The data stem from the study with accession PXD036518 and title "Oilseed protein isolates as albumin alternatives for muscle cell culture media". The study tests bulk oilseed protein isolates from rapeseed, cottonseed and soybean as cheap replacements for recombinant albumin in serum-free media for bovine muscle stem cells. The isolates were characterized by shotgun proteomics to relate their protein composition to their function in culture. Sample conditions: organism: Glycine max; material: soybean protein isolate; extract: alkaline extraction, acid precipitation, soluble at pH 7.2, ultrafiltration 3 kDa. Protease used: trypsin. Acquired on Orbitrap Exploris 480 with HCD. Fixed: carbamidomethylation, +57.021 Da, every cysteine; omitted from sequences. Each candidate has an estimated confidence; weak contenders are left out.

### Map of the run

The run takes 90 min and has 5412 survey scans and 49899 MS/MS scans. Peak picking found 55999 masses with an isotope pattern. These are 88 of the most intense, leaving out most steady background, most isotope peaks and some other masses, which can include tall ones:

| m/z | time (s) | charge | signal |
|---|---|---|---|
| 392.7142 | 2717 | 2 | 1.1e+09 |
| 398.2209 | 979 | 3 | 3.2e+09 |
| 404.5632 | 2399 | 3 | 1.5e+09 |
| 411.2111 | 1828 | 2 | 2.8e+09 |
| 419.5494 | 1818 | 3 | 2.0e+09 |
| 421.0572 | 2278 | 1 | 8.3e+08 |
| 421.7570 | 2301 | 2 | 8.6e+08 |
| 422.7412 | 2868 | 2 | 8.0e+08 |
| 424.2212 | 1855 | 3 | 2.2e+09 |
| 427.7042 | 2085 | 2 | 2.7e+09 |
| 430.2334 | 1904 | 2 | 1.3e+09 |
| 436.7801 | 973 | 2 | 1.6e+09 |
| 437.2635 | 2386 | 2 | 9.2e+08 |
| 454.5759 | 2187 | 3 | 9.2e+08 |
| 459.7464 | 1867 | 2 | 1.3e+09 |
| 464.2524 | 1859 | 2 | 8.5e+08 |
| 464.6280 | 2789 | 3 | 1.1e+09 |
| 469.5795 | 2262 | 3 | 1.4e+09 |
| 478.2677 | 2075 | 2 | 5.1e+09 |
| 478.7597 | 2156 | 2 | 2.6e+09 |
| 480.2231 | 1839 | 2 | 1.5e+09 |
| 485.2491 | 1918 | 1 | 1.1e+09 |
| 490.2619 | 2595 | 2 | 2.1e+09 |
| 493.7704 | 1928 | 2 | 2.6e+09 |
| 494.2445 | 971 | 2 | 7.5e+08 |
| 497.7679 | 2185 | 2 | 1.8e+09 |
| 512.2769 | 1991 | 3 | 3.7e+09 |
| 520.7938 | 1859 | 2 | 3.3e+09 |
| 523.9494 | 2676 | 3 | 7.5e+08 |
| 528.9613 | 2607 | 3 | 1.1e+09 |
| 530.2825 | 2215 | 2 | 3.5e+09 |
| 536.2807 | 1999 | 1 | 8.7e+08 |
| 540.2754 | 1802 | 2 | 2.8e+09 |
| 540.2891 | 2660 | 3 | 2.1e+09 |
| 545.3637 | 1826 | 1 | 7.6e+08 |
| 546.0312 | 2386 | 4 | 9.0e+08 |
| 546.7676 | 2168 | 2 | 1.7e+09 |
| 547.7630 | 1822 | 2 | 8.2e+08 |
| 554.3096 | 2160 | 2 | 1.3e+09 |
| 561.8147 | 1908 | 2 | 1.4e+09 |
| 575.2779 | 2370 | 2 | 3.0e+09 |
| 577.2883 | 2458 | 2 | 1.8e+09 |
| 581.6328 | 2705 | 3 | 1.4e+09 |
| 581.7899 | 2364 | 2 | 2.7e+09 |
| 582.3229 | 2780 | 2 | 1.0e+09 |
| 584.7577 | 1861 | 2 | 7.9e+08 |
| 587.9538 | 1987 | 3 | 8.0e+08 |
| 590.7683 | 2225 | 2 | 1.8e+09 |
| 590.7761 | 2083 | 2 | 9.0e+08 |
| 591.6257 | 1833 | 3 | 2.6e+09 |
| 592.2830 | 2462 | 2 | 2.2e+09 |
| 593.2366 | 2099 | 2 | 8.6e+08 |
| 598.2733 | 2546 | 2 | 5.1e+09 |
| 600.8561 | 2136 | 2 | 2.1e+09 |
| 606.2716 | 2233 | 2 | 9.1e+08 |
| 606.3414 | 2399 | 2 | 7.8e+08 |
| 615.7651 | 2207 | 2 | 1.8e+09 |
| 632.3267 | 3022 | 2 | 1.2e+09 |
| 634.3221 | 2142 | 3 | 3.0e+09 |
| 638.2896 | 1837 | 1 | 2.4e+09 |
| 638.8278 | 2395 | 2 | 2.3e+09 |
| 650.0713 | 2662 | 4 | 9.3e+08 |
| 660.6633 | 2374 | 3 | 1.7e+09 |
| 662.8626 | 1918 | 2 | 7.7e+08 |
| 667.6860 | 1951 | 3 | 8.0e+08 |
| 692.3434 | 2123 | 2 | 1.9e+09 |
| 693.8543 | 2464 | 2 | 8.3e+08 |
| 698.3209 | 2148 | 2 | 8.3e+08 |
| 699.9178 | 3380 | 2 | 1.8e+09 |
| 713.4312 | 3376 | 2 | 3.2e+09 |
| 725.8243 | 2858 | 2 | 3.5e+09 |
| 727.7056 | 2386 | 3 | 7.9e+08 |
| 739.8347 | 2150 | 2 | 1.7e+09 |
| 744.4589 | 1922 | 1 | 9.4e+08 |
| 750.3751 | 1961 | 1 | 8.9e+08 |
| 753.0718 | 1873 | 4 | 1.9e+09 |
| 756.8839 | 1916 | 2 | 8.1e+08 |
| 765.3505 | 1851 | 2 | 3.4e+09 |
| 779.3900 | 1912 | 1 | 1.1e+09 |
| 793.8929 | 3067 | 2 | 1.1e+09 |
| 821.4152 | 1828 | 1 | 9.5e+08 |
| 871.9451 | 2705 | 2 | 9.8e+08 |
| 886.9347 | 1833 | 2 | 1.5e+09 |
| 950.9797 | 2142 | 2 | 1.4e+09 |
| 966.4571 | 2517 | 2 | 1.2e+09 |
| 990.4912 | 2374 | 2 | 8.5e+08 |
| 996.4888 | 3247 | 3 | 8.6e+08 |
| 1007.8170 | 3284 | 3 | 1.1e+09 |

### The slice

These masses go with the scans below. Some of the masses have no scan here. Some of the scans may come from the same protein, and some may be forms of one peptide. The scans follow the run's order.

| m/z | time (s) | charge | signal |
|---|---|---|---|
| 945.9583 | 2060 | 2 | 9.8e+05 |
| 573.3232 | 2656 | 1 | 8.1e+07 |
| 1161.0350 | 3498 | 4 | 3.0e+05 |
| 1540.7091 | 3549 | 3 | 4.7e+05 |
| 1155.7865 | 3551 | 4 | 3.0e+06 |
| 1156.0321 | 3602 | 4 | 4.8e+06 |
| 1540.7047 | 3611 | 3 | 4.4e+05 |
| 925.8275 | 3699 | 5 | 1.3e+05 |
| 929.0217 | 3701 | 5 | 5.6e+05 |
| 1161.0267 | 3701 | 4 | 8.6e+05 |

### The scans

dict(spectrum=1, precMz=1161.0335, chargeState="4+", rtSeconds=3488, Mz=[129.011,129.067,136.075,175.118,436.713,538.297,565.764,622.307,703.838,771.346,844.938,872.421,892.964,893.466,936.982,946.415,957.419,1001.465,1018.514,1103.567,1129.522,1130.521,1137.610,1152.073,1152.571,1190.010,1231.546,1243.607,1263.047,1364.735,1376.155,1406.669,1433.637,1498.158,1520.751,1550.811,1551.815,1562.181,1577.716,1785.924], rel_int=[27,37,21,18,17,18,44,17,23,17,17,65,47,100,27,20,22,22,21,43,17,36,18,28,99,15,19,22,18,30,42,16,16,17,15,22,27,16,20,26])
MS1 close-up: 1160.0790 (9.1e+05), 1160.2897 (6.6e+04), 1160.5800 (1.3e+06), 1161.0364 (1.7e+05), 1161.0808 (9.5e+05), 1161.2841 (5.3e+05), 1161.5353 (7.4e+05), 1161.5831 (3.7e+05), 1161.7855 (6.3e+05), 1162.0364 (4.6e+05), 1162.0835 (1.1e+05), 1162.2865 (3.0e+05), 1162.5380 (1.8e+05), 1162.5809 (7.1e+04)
Peak assignments: no assignments
Interpretation: no peptide assigned

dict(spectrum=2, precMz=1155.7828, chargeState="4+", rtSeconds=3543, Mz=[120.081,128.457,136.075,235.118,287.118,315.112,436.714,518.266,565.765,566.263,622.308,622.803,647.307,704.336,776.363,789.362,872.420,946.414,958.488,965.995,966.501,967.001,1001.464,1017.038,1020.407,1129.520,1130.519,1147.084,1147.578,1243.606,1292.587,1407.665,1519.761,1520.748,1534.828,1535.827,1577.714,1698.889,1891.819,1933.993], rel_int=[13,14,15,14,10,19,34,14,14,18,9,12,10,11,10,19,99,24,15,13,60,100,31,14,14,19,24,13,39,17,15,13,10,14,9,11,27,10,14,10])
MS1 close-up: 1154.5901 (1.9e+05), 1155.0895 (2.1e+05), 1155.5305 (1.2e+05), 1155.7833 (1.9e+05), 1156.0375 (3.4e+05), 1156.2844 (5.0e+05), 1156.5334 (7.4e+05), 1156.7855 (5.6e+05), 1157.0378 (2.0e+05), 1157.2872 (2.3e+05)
Peak assignments: [(518.266, "y(4)"), (647.307, "y(5)"), (872.420, "y(7)"), (436.714, "y(7)++"), (1129.520, "y(9)"), (1292.587, "y(10)"), (1577.714, "y(13)"), (789.362, "y(13)++"), (1891.819, "y(16)"), (946.414, "y(16)++"), (776.363, "b(7)"), (1001.464, "b(9)"), (1130.519, "b(10)"), (565.765, "b(10)++"), (1243.606, "b(11)"), (622.308, "b(11)++"), (1519.761, "b(13)"), (315.112, "int(PGC)"), (120.081, "immonium F"), (136.075, "immonium Y"), (566.263, "b(10)++ M+1")]
Interpretation: RPSYTNGPQEIYIQQGN[Deamidated]GIFGM[Oxidation]IFPGCPSTYQEPQESQQR (very low)

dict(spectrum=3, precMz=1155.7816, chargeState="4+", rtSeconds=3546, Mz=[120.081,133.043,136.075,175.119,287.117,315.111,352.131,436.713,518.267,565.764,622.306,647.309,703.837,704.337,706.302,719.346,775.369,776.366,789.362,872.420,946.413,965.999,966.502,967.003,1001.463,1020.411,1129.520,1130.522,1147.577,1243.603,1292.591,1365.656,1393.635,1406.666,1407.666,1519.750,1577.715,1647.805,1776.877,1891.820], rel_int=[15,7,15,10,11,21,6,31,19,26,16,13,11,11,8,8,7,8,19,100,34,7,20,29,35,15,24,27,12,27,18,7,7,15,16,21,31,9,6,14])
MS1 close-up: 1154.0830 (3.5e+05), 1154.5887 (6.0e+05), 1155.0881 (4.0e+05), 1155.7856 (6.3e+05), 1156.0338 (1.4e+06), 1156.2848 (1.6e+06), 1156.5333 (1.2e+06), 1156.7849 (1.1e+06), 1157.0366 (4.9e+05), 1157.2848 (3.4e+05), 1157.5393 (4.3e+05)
Peak assignments: [(175.119, "y(1)"), (518.267, "y(4)"), (647.309, "y(5)"), (775.369, "y(6)"), (872.420, "y(7)"), (436.713, "y(7)++"), (1129.520, "y(9)"), (1292.591, "y(10)"), (1393.635, "y(11)"), (1577.715, "y(13)"), (789.362, "y(13)++"), (1891.820, "y(16)"), (946.413, "y(16)++"), (719.346, "b(6)"), (776.366, "b(7)"), (1130.522, "b(10)"), (565.764, "b(10)++"), (1243.603, "b(11)"), (622.306, "b(11)++"), (1406.666, "b(12)"), (703.837, "b(12)++"), (1519.750, "b(13)"), (1647.805, "b(14)"), (315.111, "int(PGC)"), (352.131, "int(FGM[Oxidation])"), (706.302, "int(PSTYQE)"), (120.081, "immonium F"), (133.043, "immonium C(cam)"), (136.075, "immonium Y"), (704.337, "b(12)++ M+1"), (1407.666, "b(12) M+1")]
Interpretation: RPSYTNGPQEIYIQQGN[Deamidated]GIFGM[Oxidation]IFPGCPSTYQEPQESQQR (moderate); else RPSYTNGPQEIYIQQ[Deamidated]GNGIFGM[Oxidation]IFPGCPSTYQEPQESQQR (very low)
Localization is not certain.

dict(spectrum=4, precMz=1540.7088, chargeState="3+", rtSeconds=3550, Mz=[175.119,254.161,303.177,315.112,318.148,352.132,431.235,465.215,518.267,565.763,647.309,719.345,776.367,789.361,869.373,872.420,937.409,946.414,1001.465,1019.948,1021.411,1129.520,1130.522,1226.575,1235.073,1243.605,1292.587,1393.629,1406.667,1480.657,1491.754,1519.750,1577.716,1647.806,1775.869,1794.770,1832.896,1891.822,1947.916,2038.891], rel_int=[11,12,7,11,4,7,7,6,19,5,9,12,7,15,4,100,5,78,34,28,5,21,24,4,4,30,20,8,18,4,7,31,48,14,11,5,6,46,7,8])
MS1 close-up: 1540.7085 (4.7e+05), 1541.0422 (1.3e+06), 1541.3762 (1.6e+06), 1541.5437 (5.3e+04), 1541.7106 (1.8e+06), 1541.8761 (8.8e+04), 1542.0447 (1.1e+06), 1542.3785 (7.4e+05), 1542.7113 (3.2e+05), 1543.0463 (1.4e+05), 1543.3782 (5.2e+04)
Peak assignments: [(175.119, "y(1)"), (303.177, "y(2)"), (431.235, "y(3)"), (518.267, "y(4)"), (647.309, "y(5)"), (872.420, "y(7)"), (1129.520, "y(9)"), (1292.587, "y(10)"), (1393.629, "y(11)"), (1480.657, "y(12)"), (1577.716, "y(13)"), (789.361, "y(13)++"), (869.373, "y(14)++"), (1794.770, "y(15)"), (1891.822, "y(16)"), (946.414, "y(16)++"), (2038.891, "y(17)"), (1019.948, "y(17)++"), (254.161, "b(2)"), (719.345, "b(6)"), (776.367, "b(7)"), (1130.522, "b(10)"), (565.763, "b(10)++"), (1243.605, "b(11)"), (1406.667, "b(12)"), (1519.750, "b(13)"), (1647.806, "b(14)"), (1775.869, "b(15)"), (1832.896, "b(16)"), (1947.916, "b(17)"), (1235.073, "b(22)++"), (937.409, "y(16)-H2O++"), (1226.575, "b(11)-NH3"), (1491.754, "a(13)"), (315.112, "int(PGC)"), (318.148, "int(GM[Oxidation]I)"), (352.132, "int(FGM[Oxidation])"), (465.215, "int(IFGM[Oxidation])")]
Interpretation: RPSYTNGPQEIYIQQGN[Deamidated]GIFGM[Oxidation]IFPGCPSTYQEPQESQQR (high)

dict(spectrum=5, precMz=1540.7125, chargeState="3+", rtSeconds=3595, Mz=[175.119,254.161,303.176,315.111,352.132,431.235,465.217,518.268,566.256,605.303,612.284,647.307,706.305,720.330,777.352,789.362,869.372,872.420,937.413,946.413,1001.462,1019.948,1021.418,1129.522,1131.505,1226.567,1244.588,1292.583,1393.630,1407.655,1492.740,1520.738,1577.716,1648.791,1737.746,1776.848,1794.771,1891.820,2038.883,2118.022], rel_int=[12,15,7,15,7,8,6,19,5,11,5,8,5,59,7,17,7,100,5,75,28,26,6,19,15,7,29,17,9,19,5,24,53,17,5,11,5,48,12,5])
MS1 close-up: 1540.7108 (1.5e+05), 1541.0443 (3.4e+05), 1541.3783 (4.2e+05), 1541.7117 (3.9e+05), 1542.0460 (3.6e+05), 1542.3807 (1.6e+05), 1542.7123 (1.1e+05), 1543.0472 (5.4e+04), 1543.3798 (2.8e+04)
Same precursor as scan 4. A modification may sit on another residue here, which would move the fragments between the two sites. The peaks in common include scan 4's y(13), y(13)++, y(14)++, y(15), y(16), y(16)++, y(17) and y(17)++.
Peak assignments: [(175.119, "y(1)"), (303.176, "y(2)"), (431.235, "y(3)"), (518.268, "y(4)"), (647.307, "y(5)"), (872.420, "y(7)"), (1001.462, "y(8)"), (1129.522, "y(9)"), (1292.583, "y(10)"), (1393.630, "y(11)"), (1577.716, "y(13)"), (789.362, "y(13)++"), (1737.746, "y(14)"), (869.372, "y(14)++"), (1794.771, "y(15)"), (1891.820, "y(16)"), (946.413, "y(16)++"), (2038.883, "y(17)"), (1019.948, "y(17)++"), (254.161, "b(2)"), (605.303, "b(5)"), (720.330, "b(6)"), (777.352, "b(7)"), (1131.505, "b(10)"), (566.256, "b(10)++"), (1244.588, "b(11)"), (1407.655, "b(12)"), (1520.738, "b(13)"), (1648.791, "b(14)"), (1776.848, "b(15)"), (2118.022, "b(19)"), (937.413, "y(16)-H2O++"), (1226.567, "b(11)-H2O"), (1492.740, "a(13)"), (315.111, "int(PGC)"), (352.132, "int(FGM[Oxidation])"), (465.217, "int(IFGM[Oxidation])"), (706.305, "int(PSTYQE)")]
Interpretation: RPSYTN[Deamidated]GPQEIYIQQGNGIFGM[Oxidation]IFPGCPSTYQEPQESQQR (very high)

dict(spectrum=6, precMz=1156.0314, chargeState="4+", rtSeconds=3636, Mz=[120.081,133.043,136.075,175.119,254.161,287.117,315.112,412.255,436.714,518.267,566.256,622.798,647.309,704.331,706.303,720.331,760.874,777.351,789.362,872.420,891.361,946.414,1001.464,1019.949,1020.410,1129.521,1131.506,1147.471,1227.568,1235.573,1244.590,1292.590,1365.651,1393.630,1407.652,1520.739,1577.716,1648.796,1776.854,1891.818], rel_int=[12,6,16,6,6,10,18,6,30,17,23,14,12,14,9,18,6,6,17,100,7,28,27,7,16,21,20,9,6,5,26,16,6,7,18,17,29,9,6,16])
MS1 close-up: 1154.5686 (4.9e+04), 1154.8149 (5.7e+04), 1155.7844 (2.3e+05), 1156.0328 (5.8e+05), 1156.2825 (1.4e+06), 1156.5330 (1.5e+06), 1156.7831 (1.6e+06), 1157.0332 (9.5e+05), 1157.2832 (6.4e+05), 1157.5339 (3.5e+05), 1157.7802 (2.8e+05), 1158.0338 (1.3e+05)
Relative to scan 5, this peptide measures about 0.98 Da heavier. The peaks in common include scan 5's y(9), y(10), y(11), y(13), y(13)++, y(16), y(16)++ and y(17)++.
Peak assignments: [(175.119, "y(1)"), (518.267, "y(4)"), (647.309, "y(5)"), (872.420, "y(7)"), (436.714, "y(7)++"), (1001.464, "y(8)"), (1129.521, "y(9)"), (1292.590, "y(10)"), (1393.630, "y(11)"), (1577.716, "y(13)"), (789.362, "y(13)++"), (1891.818, "y(16)"), (946.414, "y(16)++"), (1019.949, "y(17)++"), (254.161, "b(2)"), (720.331, "b(6)"), (777.351, "b(7)"), (1131.506, "b(10)"), (566.256, "b(10)++"), (1244.590, "b(11)"), (622.798, "b(11)++"), (1407.652, "b(12)"), (704.331, "b(12)++"), (1520.739, "b(13)"), (760.874, "b(13)++"), (1648.796, "b(14)"), (1776.854, "b(15)"), (1235.573, "b(22)++"), (1365.651, "b(24)++"), (1227.568, "b(11)-NH3"), (315.112, "int(PGC)"), (706.303, "int(PSTYQE)"), (120.081, "immonium F"), (133.043, "immonium C(cam)"), (136.075, "immonium Y")]
Interpretation: RPSYTN[Deamidated]GPQEIYIQQGN[Deamidated]GIFGM[Oxidation]IFPGCPSTYQEPQESQQR (high)

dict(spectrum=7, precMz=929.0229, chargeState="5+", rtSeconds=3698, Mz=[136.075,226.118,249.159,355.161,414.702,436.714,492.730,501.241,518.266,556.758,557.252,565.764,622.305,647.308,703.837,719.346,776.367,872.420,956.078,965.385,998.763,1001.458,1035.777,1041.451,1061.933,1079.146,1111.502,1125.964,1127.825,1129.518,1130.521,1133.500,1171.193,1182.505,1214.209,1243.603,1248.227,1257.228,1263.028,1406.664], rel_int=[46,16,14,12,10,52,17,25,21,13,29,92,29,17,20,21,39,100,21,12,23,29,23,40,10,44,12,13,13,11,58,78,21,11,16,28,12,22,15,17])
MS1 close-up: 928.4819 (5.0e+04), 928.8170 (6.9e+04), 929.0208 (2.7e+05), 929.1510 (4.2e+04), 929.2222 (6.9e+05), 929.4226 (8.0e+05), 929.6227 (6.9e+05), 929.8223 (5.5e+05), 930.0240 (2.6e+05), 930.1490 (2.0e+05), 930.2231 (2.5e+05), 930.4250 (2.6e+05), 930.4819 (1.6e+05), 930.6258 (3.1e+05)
Peak assignments: no assignments
Interpretation: not identified

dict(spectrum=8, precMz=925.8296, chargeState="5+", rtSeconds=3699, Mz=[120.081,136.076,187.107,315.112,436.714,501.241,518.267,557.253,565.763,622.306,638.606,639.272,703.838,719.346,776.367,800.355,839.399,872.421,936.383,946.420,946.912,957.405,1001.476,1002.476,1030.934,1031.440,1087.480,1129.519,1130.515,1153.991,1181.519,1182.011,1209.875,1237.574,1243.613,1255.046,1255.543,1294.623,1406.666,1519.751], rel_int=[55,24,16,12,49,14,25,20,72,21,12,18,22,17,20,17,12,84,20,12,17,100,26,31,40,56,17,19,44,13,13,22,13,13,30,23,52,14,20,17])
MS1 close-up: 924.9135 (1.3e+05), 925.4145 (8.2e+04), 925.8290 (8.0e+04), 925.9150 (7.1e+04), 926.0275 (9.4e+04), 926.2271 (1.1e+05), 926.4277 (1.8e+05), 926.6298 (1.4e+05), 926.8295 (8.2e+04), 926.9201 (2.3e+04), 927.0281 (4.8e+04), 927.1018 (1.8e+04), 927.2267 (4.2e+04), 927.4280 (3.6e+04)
Peak assignments: [(518.267, "y(4)"), (872.421, "y(7)"), (436.714, "y(7)++"), (800.355, "y(13)++"), (957.405, "y(16)++"), (1030.934, "y(17)++"), (1087.480, "y(18)++"), (1181.519, "y(20)++"), (1255.046, "y(21)++"), (719.346, "b(6)"), (776.367, "b(7)"), (1001.476, "b(9)"), (501.241, "b(9)++"), (1130.515, "b(10)"), (565.763, "b(10)++"), (1243.613, "b(11)"), (622.306, "b(11)++"), (1406.666, "b(12)"), (703.838, "b(12)++"), (1519.751, "b(13)"), (1002.476, "b(18)++"), (557.253, "b(10)-NH3++"), (315.112, "int(PGC)"), (120.081, "immonium F"), (136.076, "immonium Y"), (1031.440, "y(17)++ M+1"), (1182.011, "y(20)++ M+1"), (1255.543, "y(21)++ M+1")]
Interpretation: RPSYTNGPQEIYIQQGNGIFGMIFPGCPSTYQEPQESQQR plus a sodium ion in place of a proton (+21.982 Da), site not determined (low)

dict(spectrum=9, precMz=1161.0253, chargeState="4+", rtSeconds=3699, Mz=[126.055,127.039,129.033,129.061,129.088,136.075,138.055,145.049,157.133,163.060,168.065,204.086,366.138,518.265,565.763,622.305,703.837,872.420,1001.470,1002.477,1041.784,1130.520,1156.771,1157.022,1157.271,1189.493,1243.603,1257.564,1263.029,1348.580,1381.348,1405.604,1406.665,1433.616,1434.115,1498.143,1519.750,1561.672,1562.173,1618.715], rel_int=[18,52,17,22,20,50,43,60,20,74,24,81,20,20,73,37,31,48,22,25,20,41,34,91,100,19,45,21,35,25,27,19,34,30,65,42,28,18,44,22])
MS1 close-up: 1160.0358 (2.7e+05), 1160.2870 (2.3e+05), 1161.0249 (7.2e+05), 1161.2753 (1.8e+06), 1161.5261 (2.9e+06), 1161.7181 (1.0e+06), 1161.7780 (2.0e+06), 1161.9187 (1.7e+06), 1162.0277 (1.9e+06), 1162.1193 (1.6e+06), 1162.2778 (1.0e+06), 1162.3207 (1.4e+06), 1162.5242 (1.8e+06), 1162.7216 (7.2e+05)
Peak assignments: [(518.265, "y(4)"), (872.420, "y(7)"), (1189.493, "y(20)++"), (1263.029, "y(21)++"), (1433.616, "y(25)++"), (1561.672, "y(27)++"), (1001.470, "b(9)"), (1130.520, "b(10)"), (565.763, "b(10)++"), (1243.603, "b(11)"), (622.305, "b(11)++"), (1406.665, "b(12)"), (703.837, "b(12)++"), (1519.750, "b(13)"), (1002.477, "b(18)++"), (1156.771, "prec-NH3++++"), (136.075, "immonium Y"), (1157.022, "prec-NH3++++ M+1"), (1157.271, "prec-NH3++++ M+2"), (1434.115, "y(25)++ M+1"), (1562.173, "y(27)++ M+1")]
Interpretation: RPSYTNGPQEIYIQQGNGIFGMIFPGCPSTYQEPQESQQR plus a calcium ion in place of two protons (+37.947 Da), site not determined (low)

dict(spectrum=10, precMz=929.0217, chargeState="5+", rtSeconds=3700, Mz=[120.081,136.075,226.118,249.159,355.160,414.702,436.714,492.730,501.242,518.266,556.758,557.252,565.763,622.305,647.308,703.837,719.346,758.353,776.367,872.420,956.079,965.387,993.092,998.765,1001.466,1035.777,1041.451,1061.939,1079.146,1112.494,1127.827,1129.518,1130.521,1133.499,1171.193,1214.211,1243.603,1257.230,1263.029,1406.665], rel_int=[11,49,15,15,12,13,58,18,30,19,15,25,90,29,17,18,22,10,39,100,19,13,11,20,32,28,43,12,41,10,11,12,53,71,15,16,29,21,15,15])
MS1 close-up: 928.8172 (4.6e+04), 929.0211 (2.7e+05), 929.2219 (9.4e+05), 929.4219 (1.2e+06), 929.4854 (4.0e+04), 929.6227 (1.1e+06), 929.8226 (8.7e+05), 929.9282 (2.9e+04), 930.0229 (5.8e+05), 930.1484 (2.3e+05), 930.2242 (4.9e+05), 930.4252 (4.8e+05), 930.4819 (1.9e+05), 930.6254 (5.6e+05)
Peak assignments: [(518.266, "y(4)"), (647.308, "y(5)"), (872.420, "y(7)"), (436.714, "y(7)++"), (965.387, "y(16)++"), (1263.029, "y(21)++"), (719.346, "b(6)"), (776.367, "b(7)"), (501.242, "b(9)++"), (1130.521, "b(10)"), (565.763, "b(10)++"), (1243.603, "b(11)"), (622.305, "b(11)++"), (1406.665, "b(12)"), (703.837, "b(12)++"), (758.353, "b(7)-H2O"), (492.730, "b(9)-NH3++"), (556.758, "b(10)-H2O++"), (557.252, "b(10)-NH3++"), (226.118, "int(PQ)"), (355.160, "int(PQE)"), (120.081, "immonium F"), (136.075, "immonium Y")]
Interpretation: RPSYTNGPQEIYIQQGNGIFGMIFPGCPSTYQEPQESQQR + a calcium ion in place of two protons (+37.947 Da) (site open) (low)

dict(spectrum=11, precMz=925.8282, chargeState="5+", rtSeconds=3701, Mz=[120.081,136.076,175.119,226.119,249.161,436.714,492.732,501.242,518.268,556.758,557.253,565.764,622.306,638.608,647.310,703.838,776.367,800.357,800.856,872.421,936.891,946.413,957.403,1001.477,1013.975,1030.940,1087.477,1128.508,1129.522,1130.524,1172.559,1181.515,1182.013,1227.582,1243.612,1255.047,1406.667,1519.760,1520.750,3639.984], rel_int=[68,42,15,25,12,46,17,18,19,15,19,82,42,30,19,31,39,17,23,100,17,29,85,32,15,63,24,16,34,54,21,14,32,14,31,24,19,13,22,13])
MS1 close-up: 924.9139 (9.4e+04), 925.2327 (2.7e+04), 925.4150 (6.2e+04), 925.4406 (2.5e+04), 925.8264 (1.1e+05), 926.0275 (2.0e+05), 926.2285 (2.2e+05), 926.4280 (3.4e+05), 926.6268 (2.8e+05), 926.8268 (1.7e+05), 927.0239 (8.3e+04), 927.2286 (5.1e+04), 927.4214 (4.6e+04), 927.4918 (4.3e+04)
Peak assignments: [(175.119, "y(1)"), (518.268, "y(4)"), (647.310, "y(5)"), (872.421, "y(7)"), (436.714, "y(7)++"), (800.357, "y(13)++"), (957.403, "y(16)++"), (1030.940, "y(17)++"), (1087.477, "y(18)++"), (1181.515, "y(20)++"), (1255.047, "y(21)++"), (776.367, "b(7)"), (1001.477, "b(9)"), (501.242, "b(9)++"), (1130.524, "b(10)"), (565.764, "b(10)++"), (1243.612, "b(11)"), (622.306, "b(11)++"), (1406.667, "b(12)"), (703.838, "b(12)++"), (1519.760, "b(13)"), (492.732, "b(9)-NH3++"), (556.758, "b(10)-H2O++"), (557.253, "b(10)-NH3++"), (226.119, "int(PQ)"), (120.081, "immonium F"), (136.076, "immonium Y"), (800.856, "y(13)++ M+1"), (1182.013, "y(20)++ M+1"), (1520.750, "b(13) M+1")]
Interpretation: RPSYTNGPQEIYIQQGNGIFGMIFPGCPSTYQEPQESQQR + a sodium ion in place of a proton (+21.982 Da) (site open) (low)

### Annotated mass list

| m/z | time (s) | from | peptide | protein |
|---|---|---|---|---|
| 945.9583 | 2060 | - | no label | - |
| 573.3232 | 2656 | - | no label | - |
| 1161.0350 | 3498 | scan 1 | no label | - |
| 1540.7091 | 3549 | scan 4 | RPSYTNGPQEIYIQQGN[Deamidated]GIFGM[Oxidation]IFPGCPSTYQEPQESQQR | GY2 |
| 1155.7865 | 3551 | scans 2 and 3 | RPSYTNGPQEIYIQQGN[Deamidated]GIFGM[Oxidation]IFPGCPSTYQEPQESQQR (uncertain) | GY2, if the peptide is right |
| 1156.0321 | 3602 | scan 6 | RPSYTN[Deamidated]GPQEIYIQQGN[Deamidated]GIFGM[Oxidation]IFPGCPSTYQEPQESQQR | GY2 |
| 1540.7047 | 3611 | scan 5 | RPSYTN[Deamidated]GPQEIYIQQGNGIFGM[Oxidation]IFPGCPSTYQEPQESQQR | GY2 |
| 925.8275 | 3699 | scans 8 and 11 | RPSYTNGPQEIYIQQGNGIFGMIFPGCPSTYQEPQESQQR plus a sodium ion in place of a proton (+21.982 Da), site not determined (only a guess) | GY2, if the peptide is right |
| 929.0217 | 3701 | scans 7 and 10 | RPSYTNGPQEIYIQQGNGIFGMIFPGCPSTYQEPQESQQR and a calcium ion in place of two protons (+37.947 Da), position not fixed by the fragments (only a guess) | GY2, if the peptide is right |
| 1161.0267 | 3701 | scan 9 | RPSYTNGPQEIYIQQGNGIFGMIFPGCPSTYQEPQESQQR and a calcium ion in place of two protons (+37.947 Da), position not fixed by the fragments (only a guess) | GY2, if the peptide is right |